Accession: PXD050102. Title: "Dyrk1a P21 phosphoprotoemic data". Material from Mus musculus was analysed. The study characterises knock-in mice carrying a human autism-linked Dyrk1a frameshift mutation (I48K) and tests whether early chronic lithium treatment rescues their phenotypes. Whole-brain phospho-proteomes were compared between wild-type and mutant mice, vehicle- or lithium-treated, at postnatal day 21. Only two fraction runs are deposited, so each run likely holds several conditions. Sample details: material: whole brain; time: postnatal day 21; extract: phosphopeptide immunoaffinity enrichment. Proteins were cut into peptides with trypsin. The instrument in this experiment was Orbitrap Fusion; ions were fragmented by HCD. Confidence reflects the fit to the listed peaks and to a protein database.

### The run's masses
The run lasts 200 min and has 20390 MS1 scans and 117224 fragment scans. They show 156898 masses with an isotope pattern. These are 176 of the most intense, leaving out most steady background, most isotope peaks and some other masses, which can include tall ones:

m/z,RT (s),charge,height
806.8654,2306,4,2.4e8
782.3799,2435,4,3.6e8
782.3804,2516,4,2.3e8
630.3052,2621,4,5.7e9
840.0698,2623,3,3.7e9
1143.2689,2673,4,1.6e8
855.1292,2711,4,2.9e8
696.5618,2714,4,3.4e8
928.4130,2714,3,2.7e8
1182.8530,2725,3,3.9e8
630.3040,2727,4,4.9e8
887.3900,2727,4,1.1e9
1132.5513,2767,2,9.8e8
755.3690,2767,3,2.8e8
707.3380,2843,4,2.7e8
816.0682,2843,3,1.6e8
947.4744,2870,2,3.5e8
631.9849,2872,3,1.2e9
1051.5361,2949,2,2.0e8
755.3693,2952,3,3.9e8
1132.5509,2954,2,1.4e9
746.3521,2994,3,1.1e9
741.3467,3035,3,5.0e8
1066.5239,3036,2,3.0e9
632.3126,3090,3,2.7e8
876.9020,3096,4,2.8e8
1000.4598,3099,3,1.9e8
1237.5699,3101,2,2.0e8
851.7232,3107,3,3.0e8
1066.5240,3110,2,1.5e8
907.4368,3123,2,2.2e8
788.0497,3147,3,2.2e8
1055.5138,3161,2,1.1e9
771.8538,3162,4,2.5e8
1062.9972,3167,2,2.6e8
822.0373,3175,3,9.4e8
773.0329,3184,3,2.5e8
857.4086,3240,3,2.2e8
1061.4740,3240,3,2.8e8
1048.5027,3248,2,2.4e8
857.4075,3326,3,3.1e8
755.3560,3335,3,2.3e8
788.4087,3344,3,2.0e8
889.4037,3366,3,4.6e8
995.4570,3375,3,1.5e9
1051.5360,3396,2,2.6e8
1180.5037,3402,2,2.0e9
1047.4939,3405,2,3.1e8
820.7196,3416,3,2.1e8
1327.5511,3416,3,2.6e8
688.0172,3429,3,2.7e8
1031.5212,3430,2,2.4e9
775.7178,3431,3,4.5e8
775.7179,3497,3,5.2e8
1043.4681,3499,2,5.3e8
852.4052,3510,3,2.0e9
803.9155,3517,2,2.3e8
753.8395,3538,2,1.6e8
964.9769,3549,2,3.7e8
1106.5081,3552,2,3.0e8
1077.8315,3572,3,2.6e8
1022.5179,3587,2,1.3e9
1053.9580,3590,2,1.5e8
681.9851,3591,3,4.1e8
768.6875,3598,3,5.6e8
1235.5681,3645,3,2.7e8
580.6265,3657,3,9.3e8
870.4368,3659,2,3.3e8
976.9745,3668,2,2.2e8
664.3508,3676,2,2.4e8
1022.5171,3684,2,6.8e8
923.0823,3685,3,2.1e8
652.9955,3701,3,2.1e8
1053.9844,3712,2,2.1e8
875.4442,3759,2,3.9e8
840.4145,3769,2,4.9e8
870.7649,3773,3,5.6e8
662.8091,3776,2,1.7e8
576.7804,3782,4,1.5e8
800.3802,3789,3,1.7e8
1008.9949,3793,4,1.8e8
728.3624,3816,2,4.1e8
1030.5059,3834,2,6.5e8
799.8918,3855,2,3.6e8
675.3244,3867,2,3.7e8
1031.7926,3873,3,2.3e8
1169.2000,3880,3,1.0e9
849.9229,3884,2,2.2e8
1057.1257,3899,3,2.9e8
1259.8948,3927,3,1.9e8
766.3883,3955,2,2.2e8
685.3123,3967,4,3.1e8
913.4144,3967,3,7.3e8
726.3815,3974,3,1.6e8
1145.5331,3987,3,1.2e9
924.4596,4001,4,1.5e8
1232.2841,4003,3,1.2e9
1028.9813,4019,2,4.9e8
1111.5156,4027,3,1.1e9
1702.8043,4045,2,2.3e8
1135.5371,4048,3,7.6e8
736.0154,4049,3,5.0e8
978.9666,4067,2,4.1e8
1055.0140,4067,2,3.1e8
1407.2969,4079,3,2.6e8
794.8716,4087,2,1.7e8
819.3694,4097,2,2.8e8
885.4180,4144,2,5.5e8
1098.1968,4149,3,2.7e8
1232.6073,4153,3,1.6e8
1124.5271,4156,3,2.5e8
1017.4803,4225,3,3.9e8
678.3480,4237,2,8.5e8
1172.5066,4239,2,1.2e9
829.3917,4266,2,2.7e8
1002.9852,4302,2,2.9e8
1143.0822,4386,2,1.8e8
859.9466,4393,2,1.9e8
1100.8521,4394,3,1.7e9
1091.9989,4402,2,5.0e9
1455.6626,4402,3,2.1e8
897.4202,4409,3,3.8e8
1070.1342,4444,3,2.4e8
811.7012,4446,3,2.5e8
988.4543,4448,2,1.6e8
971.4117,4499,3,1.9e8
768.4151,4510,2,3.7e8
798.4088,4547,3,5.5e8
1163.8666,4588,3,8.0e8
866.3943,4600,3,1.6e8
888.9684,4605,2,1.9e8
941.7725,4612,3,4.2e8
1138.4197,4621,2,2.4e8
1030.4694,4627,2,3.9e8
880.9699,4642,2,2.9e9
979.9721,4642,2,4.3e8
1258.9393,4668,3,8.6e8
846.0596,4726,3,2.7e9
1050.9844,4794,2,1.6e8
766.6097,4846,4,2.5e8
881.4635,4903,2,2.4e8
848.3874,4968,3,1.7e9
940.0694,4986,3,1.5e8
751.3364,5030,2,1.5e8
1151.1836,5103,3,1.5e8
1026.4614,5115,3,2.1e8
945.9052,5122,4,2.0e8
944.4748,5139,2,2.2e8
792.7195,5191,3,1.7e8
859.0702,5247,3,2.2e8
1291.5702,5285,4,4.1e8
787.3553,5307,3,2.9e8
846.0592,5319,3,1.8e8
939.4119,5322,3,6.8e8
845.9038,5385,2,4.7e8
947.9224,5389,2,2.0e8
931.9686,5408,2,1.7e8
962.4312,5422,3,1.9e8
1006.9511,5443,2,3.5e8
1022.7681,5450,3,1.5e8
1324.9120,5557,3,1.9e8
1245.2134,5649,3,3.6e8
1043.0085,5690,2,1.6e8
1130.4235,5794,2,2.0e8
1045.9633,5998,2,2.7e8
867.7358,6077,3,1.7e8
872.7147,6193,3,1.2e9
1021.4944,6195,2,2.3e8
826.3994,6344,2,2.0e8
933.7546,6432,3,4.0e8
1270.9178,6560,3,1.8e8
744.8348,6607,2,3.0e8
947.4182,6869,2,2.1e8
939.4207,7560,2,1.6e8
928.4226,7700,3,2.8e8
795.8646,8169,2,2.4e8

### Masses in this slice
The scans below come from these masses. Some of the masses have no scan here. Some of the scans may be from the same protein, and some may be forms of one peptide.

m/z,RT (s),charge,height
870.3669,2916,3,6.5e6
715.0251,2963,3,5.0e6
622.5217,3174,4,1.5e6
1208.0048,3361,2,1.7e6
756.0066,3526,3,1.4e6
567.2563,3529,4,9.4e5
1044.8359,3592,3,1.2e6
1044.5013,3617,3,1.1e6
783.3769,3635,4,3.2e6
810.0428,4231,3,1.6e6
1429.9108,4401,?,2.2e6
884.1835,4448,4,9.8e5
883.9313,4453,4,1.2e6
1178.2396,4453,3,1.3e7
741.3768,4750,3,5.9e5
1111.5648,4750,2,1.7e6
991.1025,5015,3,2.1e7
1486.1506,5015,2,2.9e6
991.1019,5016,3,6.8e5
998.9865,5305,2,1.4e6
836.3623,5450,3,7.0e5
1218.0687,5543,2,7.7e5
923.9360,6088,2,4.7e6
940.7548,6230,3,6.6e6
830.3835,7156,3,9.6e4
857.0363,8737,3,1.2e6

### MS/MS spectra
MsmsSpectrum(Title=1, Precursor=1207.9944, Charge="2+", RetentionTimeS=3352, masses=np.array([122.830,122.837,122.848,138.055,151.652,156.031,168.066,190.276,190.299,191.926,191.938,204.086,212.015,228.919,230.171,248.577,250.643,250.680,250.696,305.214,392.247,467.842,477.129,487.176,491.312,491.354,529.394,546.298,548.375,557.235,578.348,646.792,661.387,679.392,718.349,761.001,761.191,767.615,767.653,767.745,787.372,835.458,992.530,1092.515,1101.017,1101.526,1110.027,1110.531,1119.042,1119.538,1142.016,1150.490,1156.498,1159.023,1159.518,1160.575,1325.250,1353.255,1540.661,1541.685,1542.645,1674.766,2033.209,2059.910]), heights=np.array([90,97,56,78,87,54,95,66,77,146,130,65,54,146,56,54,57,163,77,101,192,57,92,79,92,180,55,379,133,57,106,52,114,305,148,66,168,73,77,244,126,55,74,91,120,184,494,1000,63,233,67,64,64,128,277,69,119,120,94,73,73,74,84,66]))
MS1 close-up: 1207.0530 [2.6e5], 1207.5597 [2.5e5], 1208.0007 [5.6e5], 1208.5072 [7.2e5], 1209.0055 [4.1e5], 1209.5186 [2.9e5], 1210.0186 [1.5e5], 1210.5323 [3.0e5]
Identified fragments: y(6) (546.298), y(8) (718.349), b(1) (392.247), b(2) (491.312), b(3) (578.348), b(4) (679.392), b(7) (992.530), y(9)-H3PO4 (787.372), b(4)-H2O (661.387), prec-H3PO4++ (1159.023), cleaved tag (305.214), prec-H3PO4++ M+1 (1159.518)
Best candidate: (tmtpro)-SVSTPSEAGS(ph)QDS(ph)GDGAVGSR
Confidence in the match: likely, 75%
Runners-up: (tmtpro)-SVSTPS(ph)EAGSQDS(ph)GDGAVGSR (long shot, 15%)
These differ only in where the modification sits.

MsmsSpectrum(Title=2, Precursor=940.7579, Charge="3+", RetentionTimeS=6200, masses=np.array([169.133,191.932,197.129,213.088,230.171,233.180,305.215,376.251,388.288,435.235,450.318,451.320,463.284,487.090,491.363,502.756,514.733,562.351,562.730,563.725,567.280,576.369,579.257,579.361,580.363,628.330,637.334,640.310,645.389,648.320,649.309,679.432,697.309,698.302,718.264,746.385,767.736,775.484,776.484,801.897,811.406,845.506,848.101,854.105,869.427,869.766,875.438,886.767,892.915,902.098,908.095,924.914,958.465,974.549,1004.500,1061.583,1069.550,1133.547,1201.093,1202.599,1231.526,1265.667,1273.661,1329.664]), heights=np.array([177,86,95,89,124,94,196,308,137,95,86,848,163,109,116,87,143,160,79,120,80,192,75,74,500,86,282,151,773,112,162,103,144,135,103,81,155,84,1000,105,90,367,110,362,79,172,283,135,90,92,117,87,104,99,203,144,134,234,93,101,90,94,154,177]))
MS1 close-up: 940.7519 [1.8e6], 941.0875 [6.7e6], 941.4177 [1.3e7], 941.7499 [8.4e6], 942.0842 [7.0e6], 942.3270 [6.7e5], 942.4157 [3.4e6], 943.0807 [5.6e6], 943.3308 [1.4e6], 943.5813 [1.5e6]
Identified fragments: none
Best candidate: unassigned

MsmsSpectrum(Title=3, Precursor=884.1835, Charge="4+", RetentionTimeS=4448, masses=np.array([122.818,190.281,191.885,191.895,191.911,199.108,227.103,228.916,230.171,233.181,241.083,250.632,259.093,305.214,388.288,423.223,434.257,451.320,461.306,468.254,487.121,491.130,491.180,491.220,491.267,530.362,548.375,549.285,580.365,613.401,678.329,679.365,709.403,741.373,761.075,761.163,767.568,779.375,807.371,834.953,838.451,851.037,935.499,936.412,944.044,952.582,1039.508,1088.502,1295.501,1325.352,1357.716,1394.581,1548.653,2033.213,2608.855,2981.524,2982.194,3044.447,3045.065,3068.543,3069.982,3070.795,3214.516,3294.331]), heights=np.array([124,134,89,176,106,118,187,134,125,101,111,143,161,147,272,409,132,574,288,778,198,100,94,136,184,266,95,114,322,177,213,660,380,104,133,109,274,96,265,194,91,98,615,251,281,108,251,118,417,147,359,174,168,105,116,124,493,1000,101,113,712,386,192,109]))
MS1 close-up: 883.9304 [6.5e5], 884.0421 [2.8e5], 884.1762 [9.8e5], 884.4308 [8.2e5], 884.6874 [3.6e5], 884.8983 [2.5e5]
Identified fragments: y(1) (451.320), y(2) (580.365), y(3) (709.403), y(4) (838.451), y(5) (935.499), y(5)++ (468.254), y(9) (1357.716), y(9)++ (679.365), y(11)++ (944.044), b(1) (434.257), b(2) (549.285), b(3) (678.329), b(4) (807.371), b(5) (936.412), b(8) (1295.501), b(9) (1394.581), b(13)++ (1088.502), b(11)-H3PO4 (1548.653), b(13)-H3PO4++ (1039.508), a(4) (779.375), internal-EP-CO (199.108), internal-EP (227.103), internal-EE-H2O (241.083), internal-EE (259.093), internal-PPVE (423.223), internal-PK(tmtpro) (530.362), internal-PK(tmtpro)PPVE (952.582), cleaved tag (305.214)
Best candidate: (tmtpro)-EDEEEEDDVAT(ph)PK(tmtpro)PPVEPEEEK(tmtpro) picked at isotope +1
Confidence in the match: near certain, 99%

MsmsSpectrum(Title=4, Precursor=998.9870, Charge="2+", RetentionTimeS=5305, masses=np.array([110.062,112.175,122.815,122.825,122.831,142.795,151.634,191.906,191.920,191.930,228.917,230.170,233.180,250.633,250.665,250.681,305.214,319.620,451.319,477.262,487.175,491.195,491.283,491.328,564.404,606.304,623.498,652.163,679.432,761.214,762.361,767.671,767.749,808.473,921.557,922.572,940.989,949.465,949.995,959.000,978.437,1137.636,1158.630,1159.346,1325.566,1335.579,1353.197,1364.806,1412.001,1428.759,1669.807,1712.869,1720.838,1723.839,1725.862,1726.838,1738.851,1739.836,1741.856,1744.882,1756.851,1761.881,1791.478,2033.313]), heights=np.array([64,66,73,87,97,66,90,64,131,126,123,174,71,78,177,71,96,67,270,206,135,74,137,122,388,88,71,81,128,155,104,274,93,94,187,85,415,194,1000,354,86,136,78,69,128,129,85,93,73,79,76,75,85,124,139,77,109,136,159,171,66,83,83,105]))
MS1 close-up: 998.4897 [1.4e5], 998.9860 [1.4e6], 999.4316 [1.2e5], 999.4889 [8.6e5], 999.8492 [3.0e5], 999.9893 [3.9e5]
Identified fragments: y(1) (451.319), y(2) (564.404), y(3) (679.432), y(4) (808.473), y(5) (921.557), y(7) (1137.636), b(2) (477.262), b(3) (606.304), b(5)-H3PO4 (762.361), b(7)-H3PO4 (978.437), b(10)-H3PO4 (1335.579), prec-H3PO4++ (949.995), cleaved tag (305.214)
Best candidate: (tmtpro)-GDESS(ph)TDLEDLK(tmtpro)
Confidence in the match: toss-up, 55%
Runners-up: (tmtpro)-GDES(ph)STDLEDLK(tmtpro) (toss-up, 40%)
These differ only in where the modification sits.

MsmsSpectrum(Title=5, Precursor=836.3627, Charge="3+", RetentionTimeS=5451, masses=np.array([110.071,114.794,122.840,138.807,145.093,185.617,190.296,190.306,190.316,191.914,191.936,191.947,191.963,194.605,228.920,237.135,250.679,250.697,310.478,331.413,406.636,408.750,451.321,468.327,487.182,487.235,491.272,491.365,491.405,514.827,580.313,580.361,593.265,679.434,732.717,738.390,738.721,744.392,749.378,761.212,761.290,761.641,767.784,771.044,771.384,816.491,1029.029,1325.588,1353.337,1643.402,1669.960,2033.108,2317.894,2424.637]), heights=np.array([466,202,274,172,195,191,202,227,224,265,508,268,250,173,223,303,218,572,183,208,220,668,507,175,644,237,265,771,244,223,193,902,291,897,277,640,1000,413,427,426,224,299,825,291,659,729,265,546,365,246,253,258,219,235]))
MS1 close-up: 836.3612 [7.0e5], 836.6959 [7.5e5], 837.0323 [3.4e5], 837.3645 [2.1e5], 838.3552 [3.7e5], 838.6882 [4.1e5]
Identified fragments: y(1) (451.321), y(2) (580.361), y(3) (679.434), y(4) (816.491), y(4)++ (408.750), y(6)++ (514.827), b(4) (749.378), imm H (110.071)
Best candidate: (tmtpro)-SENNS(ph)S(ph)NS(ph)DIVHVEK(tmtpro)
Confidence in the match: very likely, 85%

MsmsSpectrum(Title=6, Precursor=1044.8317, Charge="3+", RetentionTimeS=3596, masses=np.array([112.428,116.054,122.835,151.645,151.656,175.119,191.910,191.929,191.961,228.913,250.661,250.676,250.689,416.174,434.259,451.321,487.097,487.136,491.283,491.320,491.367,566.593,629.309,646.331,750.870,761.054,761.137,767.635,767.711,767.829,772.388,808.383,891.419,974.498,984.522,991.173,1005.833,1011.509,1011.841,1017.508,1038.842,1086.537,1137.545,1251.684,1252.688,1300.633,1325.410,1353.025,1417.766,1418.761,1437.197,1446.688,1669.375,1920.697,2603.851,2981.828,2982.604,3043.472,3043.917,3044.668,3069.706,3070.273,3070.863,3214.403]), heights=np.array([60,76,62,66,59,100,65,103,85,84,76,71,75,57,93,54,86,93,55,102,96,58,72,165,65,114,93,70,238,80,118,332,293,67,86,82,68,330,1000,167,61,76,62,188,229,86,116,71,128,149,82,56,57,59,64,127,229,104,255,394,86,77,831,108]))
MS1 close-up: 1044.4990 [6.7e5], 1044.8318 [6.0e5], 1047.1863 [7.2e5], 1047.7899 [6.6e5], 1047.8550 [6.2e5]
Identified fragments: y(1) (175.119), y(5) (646.331), y(9) (984.522), y(12) (1251.684), b(1) (434.259), b(7) (1086.537), b(10)++ (750.870), b(11)++ (808.383), y(5)-NH3 (629.309), y(14)-H3PO4 (1417.766), b(13)-H3PO4++ (891.419), b(19)-H3PO4++ (1137.545), prec-H3PO4+++ (1011.509), prec-H3PO4+++ M+1 (1011.841), y(12) M+1 (1252.688), y(14)-H3PO4 M+1 (1418.761)
Best candidate: (tmtpro)-EHATVEDEERDPS(ph)PVAGPALPPNYR picked at isotope +2
Confidence in the match: very likely, 90%

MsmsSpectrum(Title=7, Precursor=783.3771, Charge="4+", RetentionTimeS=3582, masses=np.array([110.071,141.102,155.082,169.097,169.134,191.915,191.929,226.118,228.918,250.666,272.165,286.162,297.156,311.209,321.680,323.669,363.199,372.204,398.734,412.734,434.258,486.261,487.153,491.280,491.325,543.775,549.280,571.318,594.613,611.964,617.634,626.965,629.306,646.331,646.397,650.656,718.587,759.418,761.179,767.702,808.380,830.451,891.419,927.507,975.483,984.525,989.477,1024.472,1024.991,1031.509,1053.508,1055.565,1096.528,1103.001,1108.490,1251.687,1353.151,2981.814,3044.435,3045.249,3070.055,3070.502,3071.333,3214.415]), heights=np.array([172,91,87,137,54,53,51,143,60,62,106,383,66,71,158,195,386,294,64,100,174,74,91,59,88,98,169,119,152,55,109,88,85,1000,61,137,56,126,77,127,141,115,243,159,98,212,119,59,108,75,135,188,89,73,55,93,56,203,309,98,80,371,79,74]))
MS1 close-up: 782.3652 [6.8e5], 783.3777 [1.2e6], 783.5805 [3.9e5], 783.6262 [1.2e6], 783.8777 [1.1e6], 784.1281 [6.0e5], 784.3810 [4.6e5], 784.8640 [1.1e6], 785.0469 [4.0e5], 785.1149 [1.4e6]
Identified fragments: y(4) (549.280), y(5) (646.331), y(5)++ (323.669), y(6) (759.418), y(7) (830.451), y(8) (927.507), y(9) (984.525), y(10) (1055.565), y(12) (1251.687), b(1) (434.258), b(2) (571.318), b(2)++ (286.162), b(3)++ (321.680), b(4)++ (372.204), b(6)++ (486.261), b(7)++ (543.775), b(11)++ (808.380), y(5)-NH3 (629.306), y(19)-H3PO4++ (1031.509), b(4)-H2O++ (363.199), b(5)-H2O++ (412.734), b(13)-H3PO4++ (891.419), b(15)-H3PO4++ (989.477), b(16)-H3PO4++ (1024.991), b(17)-H3PO4++ (1053.508), internal-PA-CO (141.102), internal-GP (155.082), internal-PA (169.097), internal-AGP (226.118), internal-AGPA (297.156), imm H (110.071)
Best candidate: (tmtpro)-EHATVEDEERDPS(ph)PVAGPALPPNYR
Confidence in the match: near certain, 99%

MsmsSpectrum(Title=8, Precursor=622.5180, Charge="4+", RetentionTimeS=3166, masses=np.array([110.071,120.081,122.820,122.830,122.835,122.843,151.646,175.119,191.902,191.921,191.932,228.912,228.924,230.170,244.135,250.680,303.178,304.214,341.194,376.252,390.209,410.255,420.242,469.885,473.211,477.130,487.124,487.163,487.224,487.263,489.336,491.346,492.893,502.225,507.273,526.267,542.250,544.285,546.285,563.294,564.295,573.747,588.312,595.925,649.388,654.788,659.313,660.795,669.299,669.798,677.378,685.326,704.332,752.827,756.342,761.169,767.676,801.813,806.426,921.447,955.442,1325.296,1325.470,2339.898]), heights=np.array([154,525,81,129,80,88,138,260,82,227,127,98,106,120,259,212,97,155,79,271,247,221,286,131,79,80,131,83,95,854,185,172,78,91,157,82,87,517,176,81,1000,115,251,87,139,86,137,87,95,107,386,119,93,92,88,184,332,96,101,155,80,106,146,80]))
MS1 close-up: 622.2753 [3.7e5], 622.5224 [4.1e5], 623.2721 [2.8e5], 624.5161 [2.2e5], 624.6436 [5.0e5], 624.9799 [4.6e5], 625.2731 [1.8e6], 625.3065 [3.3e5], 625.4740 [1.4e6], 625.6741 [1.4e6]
Identified fragments: none
Best candidate: unassigned

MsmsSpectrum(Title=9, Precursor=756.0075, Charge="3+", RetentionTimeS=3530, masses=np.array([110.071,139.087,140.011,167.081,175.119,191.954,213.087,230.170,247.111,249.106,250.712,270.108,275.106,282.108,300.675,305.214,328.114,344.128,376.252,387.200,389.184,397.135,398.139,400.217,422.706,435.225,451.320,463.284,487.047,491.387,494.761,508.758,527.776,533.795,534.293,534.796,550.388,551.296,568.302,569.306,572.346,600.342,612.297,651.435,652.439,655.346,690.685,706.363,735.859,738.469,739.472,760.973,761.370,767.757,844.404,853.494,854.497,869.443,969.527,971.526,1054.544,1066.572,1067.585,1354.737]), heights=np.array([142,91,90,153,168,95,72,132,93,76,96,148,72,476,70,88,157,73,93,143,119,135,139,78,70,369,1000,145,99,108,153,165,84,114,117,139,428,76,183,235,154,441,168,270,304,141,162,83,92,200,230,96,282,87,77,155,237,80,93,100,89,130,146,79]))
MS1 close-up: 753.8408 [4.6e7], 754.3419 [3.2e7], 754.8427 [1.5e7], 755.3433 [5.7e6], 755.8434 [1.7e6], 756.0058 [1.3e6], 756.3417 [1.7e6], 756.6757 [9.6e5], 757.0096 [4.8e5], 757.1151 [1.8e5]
Identified fragments: y(1) (175.119), y(3) (387.200), b(1) (376.252), b(2) (463.284), b(3) (600.342), b(3)++ (300.675), b(6) (869.443), b(6)++ (435.225), b(7)++ (508.758), y(7)-H3PO4 (761.370), b(10)-H3PO4++ (655.346), a(3) (572.346), internal-PGD (270.108), imm H (110.071), cleaved tag (305.214)
Best candidate: (tmtpro)-ASHPGDFPLT(ph)PHAS(ph)PDR
Confidence in the match: near certain, 99%

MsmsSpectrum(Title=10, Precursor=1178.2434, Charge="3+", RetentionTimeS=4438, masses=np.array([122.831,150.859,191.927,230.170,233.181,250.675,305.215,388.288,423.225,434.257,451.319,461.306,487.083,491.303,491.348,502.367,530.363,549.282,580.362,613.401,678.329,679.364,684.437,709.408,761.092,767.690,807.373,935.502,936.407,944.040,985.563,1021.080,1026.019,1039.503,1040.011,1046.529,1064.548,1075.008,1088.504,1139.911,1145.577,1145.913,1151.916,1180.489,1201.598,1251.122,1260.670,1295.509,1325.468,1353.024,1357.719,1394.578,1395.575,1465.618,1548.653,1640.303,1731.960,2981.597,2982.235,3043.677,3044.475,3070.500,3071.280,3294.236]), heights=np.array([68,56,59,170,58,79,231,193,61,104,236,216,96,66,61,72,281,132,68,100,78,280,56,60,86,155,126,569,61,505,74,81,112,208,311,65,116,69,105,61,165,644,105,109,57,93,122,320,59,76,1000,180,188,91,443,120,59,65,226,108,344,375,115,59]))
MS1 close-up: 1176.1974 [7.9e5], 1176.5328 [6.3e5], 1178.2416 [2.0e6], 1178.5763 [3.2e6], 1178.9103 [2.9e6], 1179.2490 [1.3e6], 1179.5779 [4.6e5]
Identified fragments: y(1) (451.319), y(2) (580.362), y(3) (709.408), y(5) (935.502), y(6) (1064.548), y(8) (1260.670), y(9) (1357.719), y(9)++ (679.364), y(11)++ (944.040), b(1) (434.257), b(2) (549.282), b(3) (678.329), b(4) (807.373), b(5) (936.407), b(7) (1180.489), b(8) (1295.509), b(9) (1394.578), b(10) (1465.618), b(13)++ (1088.504), y(6)-H2O (1046.529), y(12)-H3PO4++ (985.563), y(13)-H3PO4++ (1021.080), b(11)-H3PO4 (1548.653), b(13)-H3PO4++ (1039.503), prec-H3PO4+++ (1145.577), internal-PPVE (423.225), internal-PK(tmtpro)-CO (502.367), internal-PK(tmtpro) (530.363), cleaved tag (305.215), b(13)-H3PO4++ M+1 (1040.011), prec-H3PO4+++ M+1 (1145.913), b(9) M+1 (1395.575)
Best candidate: (tmtpro)-EDEEEEDDVAT(ph)PK(tmtpro)PPVEPEEEK(tmtpro)
Confidence in the match: near certain, 99%

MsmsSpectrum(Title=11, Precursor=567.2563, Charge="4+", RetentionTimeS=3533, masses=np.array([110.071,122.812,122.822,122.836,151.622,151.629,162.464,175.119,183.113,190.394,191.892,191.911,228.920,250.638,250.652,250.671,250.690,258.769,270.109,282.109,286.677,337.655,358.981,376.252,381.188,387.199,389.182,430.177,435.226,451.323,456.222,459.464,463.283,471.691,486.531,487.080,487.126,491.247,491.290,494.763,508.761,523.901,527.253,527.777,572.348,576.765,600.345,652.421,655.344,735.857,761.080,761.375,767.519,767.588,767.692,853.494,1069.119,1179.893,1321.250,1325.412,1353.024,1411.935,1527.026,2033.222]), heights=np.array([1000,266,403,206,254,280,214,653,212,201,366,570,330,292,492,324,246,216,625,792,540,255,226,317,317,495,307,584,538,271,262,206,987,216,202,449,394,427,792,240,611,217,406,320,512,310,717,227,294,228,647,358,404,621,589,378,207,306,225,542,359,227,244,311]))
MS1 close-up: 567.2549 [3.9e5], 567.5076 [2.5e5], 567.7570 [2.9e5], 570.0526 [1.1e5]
Same neutral mass as scan 9, in a different charge state and at about the same time. Recurring here: that scan's b(1), b(2), b(3), b(6)++, b(7)++, y(1) and y(3).
Identified fragments: y(1) (175.119), y(3) (387.199), y(7)++ (430.177), b(1) (376.252), b(2) (463.283), b(3) (600.345), b(6)++ (435.226), b(7)++ (508.761), y(4)-H3PO4 (456.222), y(5)-H3PO4 (527.253), y(7)-H3PO4 (761.375), y(7)-H3PO4++ (381.188), y(8)-H3PO4++ (471.691), y(10)-H3PO4++ (576.765), b(10)-H3PO4++ (655.344), a(3) (572.348), internal-PGD (270.109), imm H (110.071)
Best candidate: (tmtpro)-ASHPGDFPLT(ph)PHAS(ph)PDR
Confidence in the match: near certain, 99%

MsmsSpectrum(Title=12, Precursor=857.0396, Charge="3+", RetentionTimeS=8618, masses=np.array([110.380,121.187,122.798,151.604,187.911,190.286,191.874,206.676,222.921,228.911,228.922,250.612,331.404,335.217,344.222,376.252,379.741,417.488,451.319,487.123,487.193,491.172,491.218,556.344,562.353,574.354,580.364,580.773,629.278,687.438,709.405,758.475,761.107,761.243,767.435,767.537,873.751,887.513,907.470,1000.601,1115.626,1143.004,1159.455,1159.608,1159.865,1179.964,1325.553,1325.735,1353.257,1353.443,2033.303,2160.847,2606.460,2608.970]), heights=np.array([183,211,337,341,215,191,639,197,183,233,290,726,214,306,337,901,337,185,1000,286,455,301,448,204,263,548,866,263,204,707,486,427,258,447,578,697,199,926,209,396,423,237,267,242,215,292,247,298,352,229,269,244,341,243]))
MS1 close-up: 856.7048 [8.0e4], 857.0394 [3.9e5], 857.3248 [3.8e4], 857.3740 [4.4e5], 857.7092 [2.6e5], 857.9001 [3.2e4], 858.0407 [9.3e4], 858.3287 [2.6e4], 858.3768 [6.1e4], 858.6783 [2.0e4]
Identified fragments: y(1) (451.319), y(2) (580.364), y(3) (709.405), b(1) (376.252), b(3) (574.354), b(4) (687.438), b(5) (758.475), b(6) (887.513), b(7) (1000.601), b(8) (1115.626), y(2)-H2O (562.353), y(5)-H3PO4 (907.470), b(3)-H2O (556.344)
Best candidate: (tmtpro)-APTLAELDS(ph)S(ph)DS(ph)EEEK(tmtpro)
Confidence in the match: very likely, 95%

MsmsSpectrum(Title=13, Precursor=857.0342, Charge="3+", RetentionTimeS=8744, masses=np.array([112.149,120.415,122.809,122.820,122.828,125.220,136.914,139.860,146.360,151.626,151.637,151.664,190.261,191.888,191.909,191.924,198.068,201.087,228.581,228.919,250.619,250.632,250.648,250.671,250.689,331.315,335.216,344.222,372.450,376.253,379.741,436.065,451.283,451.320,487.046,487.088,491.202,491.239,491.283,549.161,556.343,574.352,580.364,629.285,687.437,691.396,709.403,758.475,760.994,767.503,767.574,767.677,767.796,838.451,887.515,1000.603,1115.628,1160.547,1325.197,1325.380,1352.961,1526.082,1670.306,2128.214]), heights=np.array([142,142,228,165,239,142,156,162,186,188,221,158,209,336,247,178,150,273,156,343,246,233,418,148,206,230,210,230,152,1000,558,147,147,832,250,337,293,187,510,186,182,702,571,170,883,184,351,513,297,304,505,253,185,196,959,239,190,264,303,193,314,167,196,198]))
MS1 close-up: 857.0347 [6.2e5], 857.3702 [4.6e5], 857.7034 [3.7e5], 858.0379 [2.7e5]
Same precursor as scan 12, but 2 min later. The peaks in common include that scan's b(4), b(5), b(6), b(7), b(8), y(1), y(2) and y(3).
Identified fragments: y(1) (451.320), y(2) (580.364), y(3) (709.403), y(4) (838.451), b(1) (376.253), b(3) (574.352), b(4) (687.437), b(5) (758.475), b(6) (887.515), b(7) (1000.603), b(8) (1115.628), y(3)-H2O (691.396), b(3)-H2O (556.343)
Best candidate: (tmtpro)-APTLAELDS(ph)S(ph)DS(ph)EEEK(tmtpro)
Confidence in the match: very likely, 95%

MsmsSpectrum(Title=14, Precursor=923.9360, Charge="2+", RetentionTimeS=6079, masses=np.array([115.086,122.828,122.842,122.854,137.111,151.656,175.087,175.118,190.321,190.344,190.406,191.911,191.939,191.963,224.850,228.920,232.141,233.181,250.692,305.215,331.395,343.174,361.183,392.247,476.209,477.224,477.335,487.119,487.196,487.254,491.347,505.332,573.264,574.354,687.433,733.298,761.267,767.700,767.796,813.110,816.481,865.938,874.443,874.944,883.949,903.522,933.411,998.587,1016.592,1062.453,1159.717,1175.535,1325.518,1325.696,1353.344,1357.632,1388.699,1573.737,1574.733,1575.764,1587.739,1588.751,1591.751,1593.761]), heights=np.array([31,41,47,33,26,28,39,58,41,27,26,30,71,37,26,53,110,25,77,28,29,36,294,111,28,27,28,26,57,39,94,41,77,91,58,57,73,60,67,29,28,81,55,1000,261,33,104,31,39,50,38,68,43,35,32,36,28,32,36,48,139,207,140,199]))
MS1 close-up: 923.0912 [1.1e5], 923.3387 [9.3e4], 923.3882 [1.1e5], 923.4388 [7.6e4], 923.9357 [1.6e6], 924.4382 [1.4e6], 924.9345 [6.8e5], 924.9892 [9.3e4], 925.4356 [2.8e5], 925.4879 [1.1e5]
Identified fragments: y(1) (175.118), y(2) (232.141), y(3) (361.183), y(4) (476.209), y(5) (573.264), y(6) (733.298), y(8) (933.411), y(9) (1062.453), y(10) (1175.535), b(1) (392.247), b(2) (505.332), y(3)-H2O (343.174), y(11)-NH3 (1325.518), y(12)-H3PO4 (1357.632), b(3)-H3PO4 (574.354), b(4)-H3PO4 (687.433), b(5)-H3PO4 (816.481), b(7)-H3PO4 (1016.592), b(10)-H3PO4 (1388.699), a(2) (477.335), prec-H3PO4++ (874.944), cleaved tag (305.215)
Best candidate: (tmtpro)-SLS(ph)IESLC(cam)PDEGR
Confidence in the match: near certain, 99%

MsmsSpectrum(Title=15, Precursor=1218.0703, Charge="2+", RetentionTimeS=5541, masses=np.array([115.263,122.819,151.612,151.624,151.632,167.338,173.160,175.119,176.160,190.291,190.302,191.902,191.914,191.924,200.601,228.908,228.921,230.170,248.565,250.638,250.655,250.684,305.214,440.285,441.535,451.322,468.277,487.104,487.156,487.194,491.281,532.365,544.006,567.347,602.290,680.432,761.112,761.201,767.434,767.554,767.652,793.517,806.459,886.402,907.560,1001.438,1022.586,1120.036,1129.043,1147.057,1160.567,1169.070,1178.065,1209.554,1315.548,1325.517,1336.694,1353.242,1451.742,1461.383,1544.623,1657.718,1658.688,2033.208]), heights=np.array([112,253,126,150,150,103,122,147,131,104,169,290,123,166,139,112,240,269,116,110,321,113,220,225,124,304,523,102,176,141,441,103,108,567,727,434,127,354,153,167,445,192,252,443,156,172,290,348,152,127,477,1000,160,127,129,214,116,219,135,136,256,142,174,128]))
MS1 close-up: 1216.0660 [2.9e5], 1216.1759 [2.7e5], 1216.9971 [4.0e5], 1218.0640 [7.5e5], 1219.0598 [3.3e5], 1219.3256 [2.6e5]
Identified fragments: y(1) (175.119), y(5) (602.290), b(1) (468.277), b(2) (567.347), b(3) (680.432), b(4) (793.517), b(5) (907.560), b(6) (1022.586), b(10) (1451.742), y(9)-H3PO4 (886.402), y(10)-H3PO4 (1001.438), y(13)-H3PO4 (1315.548), y(15)-H3PO4 (1544.623), y(16)-H3PO4 (1657.718), a(1) (440.285), prec-H3PO4++ (1169.070), prec-NH3++ (1209.554), cleaved tag (305.214)
Best candidate: (tmtpro)-YVLLNDQADDTGGS(ph)PSENR
Confidence in the match: very likely, 85%
Runners-up: (tmtpro)-YVLLNDQADDT(ph)GGSPSENR (long shot, 5%)
These differ only in where the modification sits.

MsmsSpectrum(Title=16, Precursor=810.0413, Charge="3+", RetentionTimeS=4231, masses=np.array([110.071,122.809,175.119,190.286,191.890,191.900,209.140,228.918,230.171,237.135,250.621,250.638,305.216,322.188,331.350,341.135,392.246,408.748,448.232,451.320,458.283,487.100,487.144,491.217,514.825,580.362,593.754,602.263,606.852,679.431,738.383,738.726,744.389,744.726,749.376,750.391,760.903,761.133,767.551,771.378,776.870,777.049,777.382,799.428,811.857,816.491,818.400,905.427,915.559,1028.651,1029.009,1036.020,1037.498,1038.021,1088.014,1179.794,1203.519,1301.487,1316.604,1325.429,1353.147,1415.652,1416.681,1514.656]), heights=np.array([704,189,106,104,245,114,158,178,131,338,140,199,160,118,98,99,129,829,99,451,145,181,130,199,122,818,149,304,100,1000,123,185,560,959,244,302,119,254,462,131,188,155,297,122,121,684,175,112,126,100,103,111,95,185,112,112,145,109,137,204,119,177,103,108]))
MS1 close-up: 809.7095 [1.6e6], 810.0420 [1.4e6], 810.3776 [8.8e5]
Identified fragments: y(1) (451.320), y(2) (580.362), y(3) (679.431), y(4) (816.491), y(4)++ (408.748), y(5) (915.559), y(5)++ (458.283), y(6) (1028.651), y(6)++ (514.825), b(1) (392.246), b(4) (749.376), y(8)-H3PO4++ (606.852), b(5)-H3PO4 (818.400), b(6)-H3PO4 (905.427), b(9)-H3PO4 (1301.487), prec-H3PO4+++ (777.049), internal-VH-CO (209.140), internal-VH (237.135), imm H (110.071), cleaved tag (305.216), prec-H3PO4+++ M+1 (777.382)
Best candidate: (tmtpro)-SENNS(ph)SNS(ph)DIVHVEK(tmtpro) picked at isotope +1
Confidence in the match: likely, 75%
Runners-up: (tmtpro)-SENNSS(ph)NS(ph)DIVHVEK(tmtpro) picked at isotope +1 (long shot, 20%)
These differ only in where the modification sits.

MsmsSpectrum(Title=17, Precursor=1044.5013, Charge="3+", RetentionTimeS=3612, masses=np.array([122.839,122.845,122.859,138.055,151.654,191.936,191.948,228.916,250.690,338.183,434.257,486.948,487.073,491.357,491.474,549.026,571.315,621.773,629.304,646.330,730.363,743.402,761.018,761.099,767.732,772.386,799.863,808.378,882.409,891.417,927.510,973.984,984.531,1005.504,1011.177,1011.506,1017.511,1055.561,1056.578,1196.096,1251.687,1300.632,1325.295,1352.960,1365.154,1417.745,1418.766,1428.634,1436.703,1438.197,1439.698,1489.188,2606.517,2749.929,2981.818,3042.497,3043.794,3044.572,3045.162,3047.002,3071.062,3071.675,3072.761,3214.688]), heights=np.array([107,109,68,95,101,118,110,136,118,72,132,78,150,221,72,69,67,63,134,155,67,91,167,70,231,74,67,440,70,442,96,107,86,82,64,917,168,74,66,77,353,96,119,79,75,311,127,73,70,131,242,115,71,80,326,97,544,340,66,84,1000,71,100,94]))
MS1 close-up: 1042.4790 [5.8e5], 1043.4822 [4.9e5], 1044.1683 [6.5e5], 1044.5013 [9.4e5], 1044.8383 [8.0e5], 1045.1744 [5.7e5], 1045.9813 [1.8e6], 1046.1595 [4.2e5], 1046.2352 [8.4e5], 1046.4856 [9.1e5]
Identified fragments: y(2) (338.183), y(5) (646.330), y(8) (927.510), y(9) (984.531), y(10) (1055.561), y(12) (1251.687), b(1) (434.257), b(2) (571.315), b(4) (743.402), b(11)++ (808.378), y(5)-NH3 (629.304), y(14)-H3PO4 (1417.745), y(18)-H3PO4++ (973.984), y(22)-H3PO4++ (1196.096), b(11)-NH3++ (799.863), b(13)-H3PO4++ (891.417), prec-H3PO4+++ (1011.506)
Best candidate: (tmtpro)-EHATVEDEERDPS(ph)PVAGPALPPNYR picked at isotope +1
Confidence in the match: near certain, 99%

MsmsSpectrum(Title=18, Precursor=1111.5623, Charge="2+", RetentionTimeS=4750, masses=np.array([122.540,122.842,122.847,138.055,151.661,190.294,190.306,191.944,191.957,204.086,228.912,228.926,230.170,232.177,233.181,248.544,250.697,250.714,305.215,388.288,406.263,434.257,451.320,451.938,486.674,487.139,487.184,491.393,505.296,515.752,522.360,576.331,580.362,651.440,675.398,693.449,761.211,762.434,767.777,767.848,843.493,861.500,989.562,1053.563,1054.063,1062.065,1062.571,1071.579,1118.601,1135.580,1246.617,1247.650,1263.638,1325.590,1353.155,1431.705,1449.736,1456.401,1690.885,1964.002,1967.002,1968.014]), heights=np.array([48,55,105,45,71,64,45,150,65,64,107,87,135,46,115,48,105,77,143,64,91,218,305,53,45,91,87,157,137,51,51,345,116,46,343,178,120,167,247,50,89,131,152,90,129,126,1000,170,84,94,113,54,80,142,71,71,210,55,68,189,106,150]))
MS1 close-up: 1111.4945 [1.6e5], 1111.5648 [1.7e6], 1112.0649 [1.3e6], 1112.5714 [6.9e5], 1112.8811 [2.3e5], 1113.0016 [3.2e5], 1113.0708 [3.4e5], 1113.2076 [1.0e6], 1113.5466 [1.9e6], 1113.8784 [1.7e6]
Identified fragments: y(1) (451.320), y(2) (580.362), y(3) (693.449), b(1) (434.257), b(2) (505.296), b(3) (576.331), b(4) (675.398), b(5) (762.434), b(6) (861.500), b(7) (989.562), b(8) (1118.601), b(9) (1247.650), y(7)-H3PO4 (1135.580), y(8)-H3PO4 (1263.638), y(10)-H3PO4 (1449.736), y(13)-H3PO4 (1690.885), b(6)-H2O (843.493), b(11)-H3PO4 (1431.705), a(1) (406.263), prec-H3PO4++ (1062.571), cleaved tag (305.215)
Best candidate: (tmtpro)-EAAVSVQEES(ph)DLEK(tmtpro)
Confidence in the match: near certain, 99%

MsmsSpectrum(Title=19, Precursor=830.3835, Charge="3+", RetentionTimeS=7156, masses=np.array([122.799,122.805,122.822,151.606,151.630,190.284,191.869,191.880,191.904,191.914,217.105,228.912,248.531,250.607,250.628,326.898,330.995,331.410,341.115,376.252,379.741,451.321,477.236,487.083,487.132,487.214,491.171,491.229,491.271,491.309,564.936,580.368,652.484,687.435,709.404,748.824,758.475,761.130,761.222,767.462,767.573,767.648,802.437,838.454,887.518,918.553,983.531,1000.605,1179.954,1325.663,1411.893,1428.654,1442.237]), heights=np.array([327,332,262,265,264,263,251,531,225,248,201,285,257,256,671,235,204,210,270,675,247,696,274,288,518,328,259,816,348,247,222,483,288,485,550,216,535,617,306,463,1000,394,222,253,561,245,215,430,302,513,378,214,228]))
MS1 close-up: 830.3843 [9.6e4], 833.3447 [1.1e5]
Identified fragments: y(1) (451.321), y(2) (580.368), y(3) (709.404), y(4) (838.454), b(1) (376.252), b(4) (687.435), b(5) (758.475), b(6) (887.518), b(7) (1000.605)
Best candidate: (tmtpro)-APTLAELDS(ph)SDS(ph)EEEK(tmtpro)
Confidence in the match: long shot, 35%
Runners-up: (tmtpro)-APTLAELDS(ph)S(ph)DSEEEK(tmtpro) (long shot, 35%); (tmtpro)-APTLAELDSS(ph)DS(ph)EEEK(tmtpro) (long shot, 25%)
These differ only in where the modification sits.

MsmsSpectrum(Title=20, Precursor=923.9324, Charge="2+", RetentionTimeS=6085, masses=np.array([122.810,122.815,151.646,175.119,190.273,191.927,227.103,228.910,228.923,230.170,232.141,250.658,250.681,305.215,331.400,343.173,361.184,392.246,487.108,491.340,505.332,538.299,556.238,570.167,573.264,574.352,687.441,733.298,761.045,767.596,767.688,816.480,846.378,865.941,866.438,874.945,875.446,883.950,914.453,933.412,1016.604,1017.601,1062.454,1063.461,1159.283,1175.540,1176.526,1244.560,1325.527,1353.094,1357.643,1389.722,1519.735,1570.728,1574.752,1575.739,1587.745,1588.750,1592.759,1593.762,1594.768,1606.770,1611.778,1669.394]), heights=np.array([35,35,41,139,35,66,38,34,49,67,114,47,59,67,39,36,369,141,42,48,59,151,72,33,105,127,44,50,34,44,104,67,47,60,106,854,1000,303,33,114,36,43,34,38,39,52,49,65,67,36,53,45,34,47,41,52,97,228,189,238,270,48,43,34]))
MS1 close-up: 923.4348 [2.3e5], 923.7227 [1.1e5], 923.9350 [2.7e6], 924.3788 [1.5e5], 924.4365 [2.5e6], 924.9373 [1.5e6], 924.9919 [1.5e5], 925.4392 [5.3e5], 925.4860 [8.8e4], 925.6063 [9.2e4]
The same precursor as scan 14 and at about the same time. The peaks in common include that scan's y(1), y(2), y(3), y(5), y(6), y(8), y(9) and y(10).
Identified fragments: y(1) (175.119), y(2) (232.141), y(3) (361.184), y(5) (573.264), y(6) (733.298), y(7) (846.378), y(8) (933.412), y(9) (1062.454), y(10) (1175.540), b(1) (392.246), b(2) (505.332), b(5) (914.453), y(3)-H2O (343.173), y(5)-NH3 (556.238), y(11)-H3PO4 (1244.560), y(12)-H3PO4 (1357.643), b(3)-H3PO4 (574.352), b(4)-H3PO4 (687.441), b(5)-H3PO4 (816.480), b(7)-H3PO4 (1016.604), prec-H3PO4++ (874.945), cleaved tag (305.215), prec-H3PO4++ M+1 (875.446), b(7)-H3PO4 M+1 (1017.601), y(9) M+1 (1063.461)
Best candidate: (tmtpro)-SLS(ph)IESLC(cam)PDEGR
Confidence in the match: near certain, 99%

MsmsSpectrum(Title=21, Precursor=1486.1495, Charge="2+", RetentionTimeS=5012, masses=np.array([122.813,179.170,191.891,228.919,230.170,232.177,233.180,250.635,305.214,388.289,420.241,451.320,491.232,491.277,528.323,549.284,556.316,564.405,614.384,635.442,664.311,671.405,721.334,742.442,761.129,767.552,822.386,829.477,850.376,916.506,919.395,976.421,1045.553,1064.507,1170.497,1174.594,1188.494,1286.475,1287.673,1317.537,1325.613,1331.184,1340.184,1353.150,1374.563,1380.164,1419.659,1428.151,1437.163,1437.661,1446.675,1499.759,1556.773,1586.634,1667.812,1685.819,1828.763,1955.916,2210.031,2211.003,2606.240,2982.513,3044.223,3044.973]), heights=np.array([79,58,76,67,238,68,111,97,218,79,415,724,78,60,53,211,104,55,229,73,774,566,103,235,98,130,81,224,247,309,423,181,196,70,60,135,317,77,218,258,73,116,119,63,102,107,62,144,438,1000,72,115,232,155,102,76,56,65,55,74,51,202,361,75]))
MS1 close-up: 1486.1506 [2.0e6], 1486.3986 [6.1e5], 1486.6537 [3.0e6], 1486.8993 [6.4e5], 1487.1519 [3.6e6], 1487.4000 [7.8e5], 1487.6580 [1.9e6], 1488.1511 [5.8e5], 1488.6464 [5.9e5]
Identified fragments: y(1) (451.320), y(2) (614.384), y(3) (671.405), y(4) (742.442), y(5) (829.477), y(6) (916.506), y(7) (1045.553), y(8) (1174.594), y(9) (1287.673), y(11) (1499.759), y(12) (1556.773), y(13) (1685.819), b(1) (420.241), b(2) (549.284), b(3) (664.311), b(4) (721.334), b(5) (850.376), b(9) (1286.475), y(13)-H2O (1667.812), b(6)-H3PO4 (919.395), b(7)-H3PO4 (976.421), b(9)-H3PO4 (1188.494), b(10)-H3PO4 (1317.537), b(11)-H3PO4 (1374.563), b(13)-H3PO4 (1586.634), b(15)-H3PO4 (1828.763), a(5) (822.386), prec-H3PO4++ (1437.163), cleaved tag (305.214), prec-H3PO4++ M+1 (1437.661)
Best candidate: (tmtpro)-DEDGES(ph)GPDEGPDLEESSAGYK(tmtpro)
Confidence in the match: near certain, 99%

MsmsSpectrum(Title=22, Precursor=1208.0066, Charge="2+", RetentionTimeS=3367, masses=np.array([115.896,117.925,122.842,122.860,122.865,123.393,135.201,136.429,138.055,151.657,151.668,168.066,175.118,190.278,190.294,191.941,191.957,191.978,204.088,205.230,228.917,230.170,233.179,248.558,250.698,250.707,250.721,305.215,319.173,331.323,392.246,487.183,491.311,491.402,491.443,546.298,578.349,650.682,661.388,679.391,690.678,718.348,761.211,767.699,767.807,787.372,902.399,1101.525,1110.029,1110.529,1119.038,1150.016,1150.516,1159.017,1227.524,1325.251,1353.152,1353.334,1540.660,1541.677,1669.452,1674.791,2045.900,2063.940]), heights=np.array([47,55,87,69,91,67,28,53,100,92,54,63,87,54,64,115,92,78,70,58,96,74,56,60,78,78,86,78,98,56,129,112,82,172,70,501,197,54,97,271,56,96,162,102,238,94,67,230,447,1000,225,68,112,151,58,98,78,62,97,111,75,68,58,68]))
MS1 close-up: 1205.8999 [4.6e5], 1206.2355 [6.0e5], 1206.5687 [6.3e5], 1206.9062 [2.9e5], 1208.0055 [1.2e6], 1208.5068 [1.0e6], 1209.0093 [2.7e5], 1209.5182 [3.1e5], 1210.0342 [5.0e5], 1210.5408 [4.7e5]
Identified fragments: y(1) (175.118), y(3) (319.173), y(6) (546.298), y(8) (718.348), b(1) (392.246), b(2) (491.311), b(3) (578.349), b(4) (679.391), y(9)-H3PO4 (787.372), y(10)-H3PO4 (902.399), b(4)-H2O (661.388), prec-H3PO4++ (1159.017), cleaved tag (305.215)
Best candidate: (tmtpro)-SVSTPS(ph)EAGSQDS(ph)GDGAVGSR
Confidence in the match: likely, 65%
Runners-up: (tmtpro)-SVSTPSEAGS(ph)QDS(ph)GDGAVGSR (long shot, 30%)
These differ only in where the modification sits.

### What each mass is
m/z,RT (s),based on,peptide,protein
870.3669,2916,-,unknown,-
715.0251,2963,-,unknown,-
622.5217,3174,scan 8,unknown,-
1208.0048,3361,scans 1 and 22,(tmtpro)-SVSTPSEAGS(ph)QDS(ph)GDGAVGSR (site uncertain),Dync1i2
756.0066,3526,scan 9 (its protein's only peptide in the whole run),(tmtpro)-ASHPGDFPLT(ph)PHAS(ph)PDR,Sema6b (rests on one peptide)
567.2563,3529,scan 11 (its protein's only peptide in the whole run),(tmtpro)-ASHPGDFPLT(ph)PHAS(ph)PDR,Sema6b (rests on one peptide)
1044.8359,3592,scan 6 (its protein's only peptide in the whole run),(tmtpro)-EHATVEDEERDPS(ph)PVAGPALPPNYR picked at isotope +2,Gpalpp1 (rests on one peptide)
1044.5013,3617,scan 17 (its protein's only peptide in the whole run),(tmtpro)-EHATVEDEERDPS(ph)PVAGPALPPNYR picked at isotope +1,Gpalpp1 (rests on one peptide)
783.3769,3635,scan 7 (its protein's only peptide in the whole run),(tmtpro)-EHATVEDEERDPS(ph)PVAGPALPPNYR,Gpalpp1 (rests on one peptide)
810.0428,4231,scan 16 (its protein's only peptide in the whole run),(tmtpro)-SENNS(ph)SNS(ph)DIVHVEK(tmtpro) picked at isotope +1 (site uncertain),Bcl2l13 (rests on one peptide)
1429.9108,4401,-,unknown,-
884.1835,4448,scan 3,(tmtpro)-EDEEEEDDVAT(ph)PK(tmtpro)PPVEPEEEK(tmtpro) picked at isotope +1,Dync1i2
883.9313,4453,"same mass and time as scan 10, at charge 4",(tmtpro)-EDEEEEDDVAT(ph)PK(tmtpro)PPVEPEEEK(tmtpro),Dync1i2
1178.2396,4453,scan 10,(tmtpro)-EDEEEEDDVAT(ph)PK(tmtpro)PPVEPEEEK(tmtpro),Dync1i2
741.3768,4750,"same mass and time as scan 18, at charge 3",(tmtpro)-EAAVSVQEES(ph)DLEK(tmtpro),Dync1i2
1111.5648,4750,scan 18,(tmtpro)-EAAVSVQEES(ph)DLEK(tmtpro),Dync1i2
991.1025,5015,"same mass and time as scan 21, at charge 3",(tmtpro)-DEDGES(ph)GPDEGPDLEESSAGYK(tmtpro),Hdac5
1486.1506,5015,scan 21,(tmtpro)-DEDGES(ph)GPDEGPDLEESSAGYK(tmtpro),Hdac5
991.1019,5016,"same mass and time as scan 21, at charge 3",(tmtpro)-DEDGES(ph)GPDEGPDLEESSAGYK(tmtpro),Hdac5
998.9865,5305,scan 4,(tmtpro)-GDESS(ph)TDLEDLK(tmtpro) (site uncertain),Spire1
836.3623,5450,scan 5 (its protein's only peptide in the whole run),(tmtpro)-SENNS(ph)S(ph)NS(ph)DIVHVEK(tmtpro),Bcl2l13 (rests on one peptide)
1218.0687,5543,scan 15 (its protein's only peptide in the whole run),(tmtpro)-YVLLNDQADDTGGS(ph)PSENR (site uncertain),Appl2 (rests on one peptide)
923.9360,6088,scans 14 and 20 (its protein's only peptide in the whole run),(tmtpro)-SLS(ph)IESLC(cam)PDEGR,Stard8 (rests on one peptide)
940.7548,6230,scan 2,unknown,-
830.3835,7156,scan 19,(tmtpro)-APTLAELDS(ph)SDS(ph)EEEK(tmtpro) (site uncertain),Spire1
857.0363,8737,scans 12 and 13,(tmtpro)-APTLAELDS(ph)S(ph)DS(ph)EEEK(tmtpro),Spire1

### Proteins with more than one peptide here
- Scans 1, 3, 10, 18 and 22: 3 peptides of Cytoplasmic dynein 1 intermediate chain 2 (Dync1i2, O88487). These scans cover residues 42-55, 86-106 and 144-165 of its 612 residues.
- Scans 4, 12, 13 and 19: 2 peptides of Protein spire homolog 1 (Spire1, Q52KF3). These scans cover residues 96-107 and 297-312 of its 598 residues.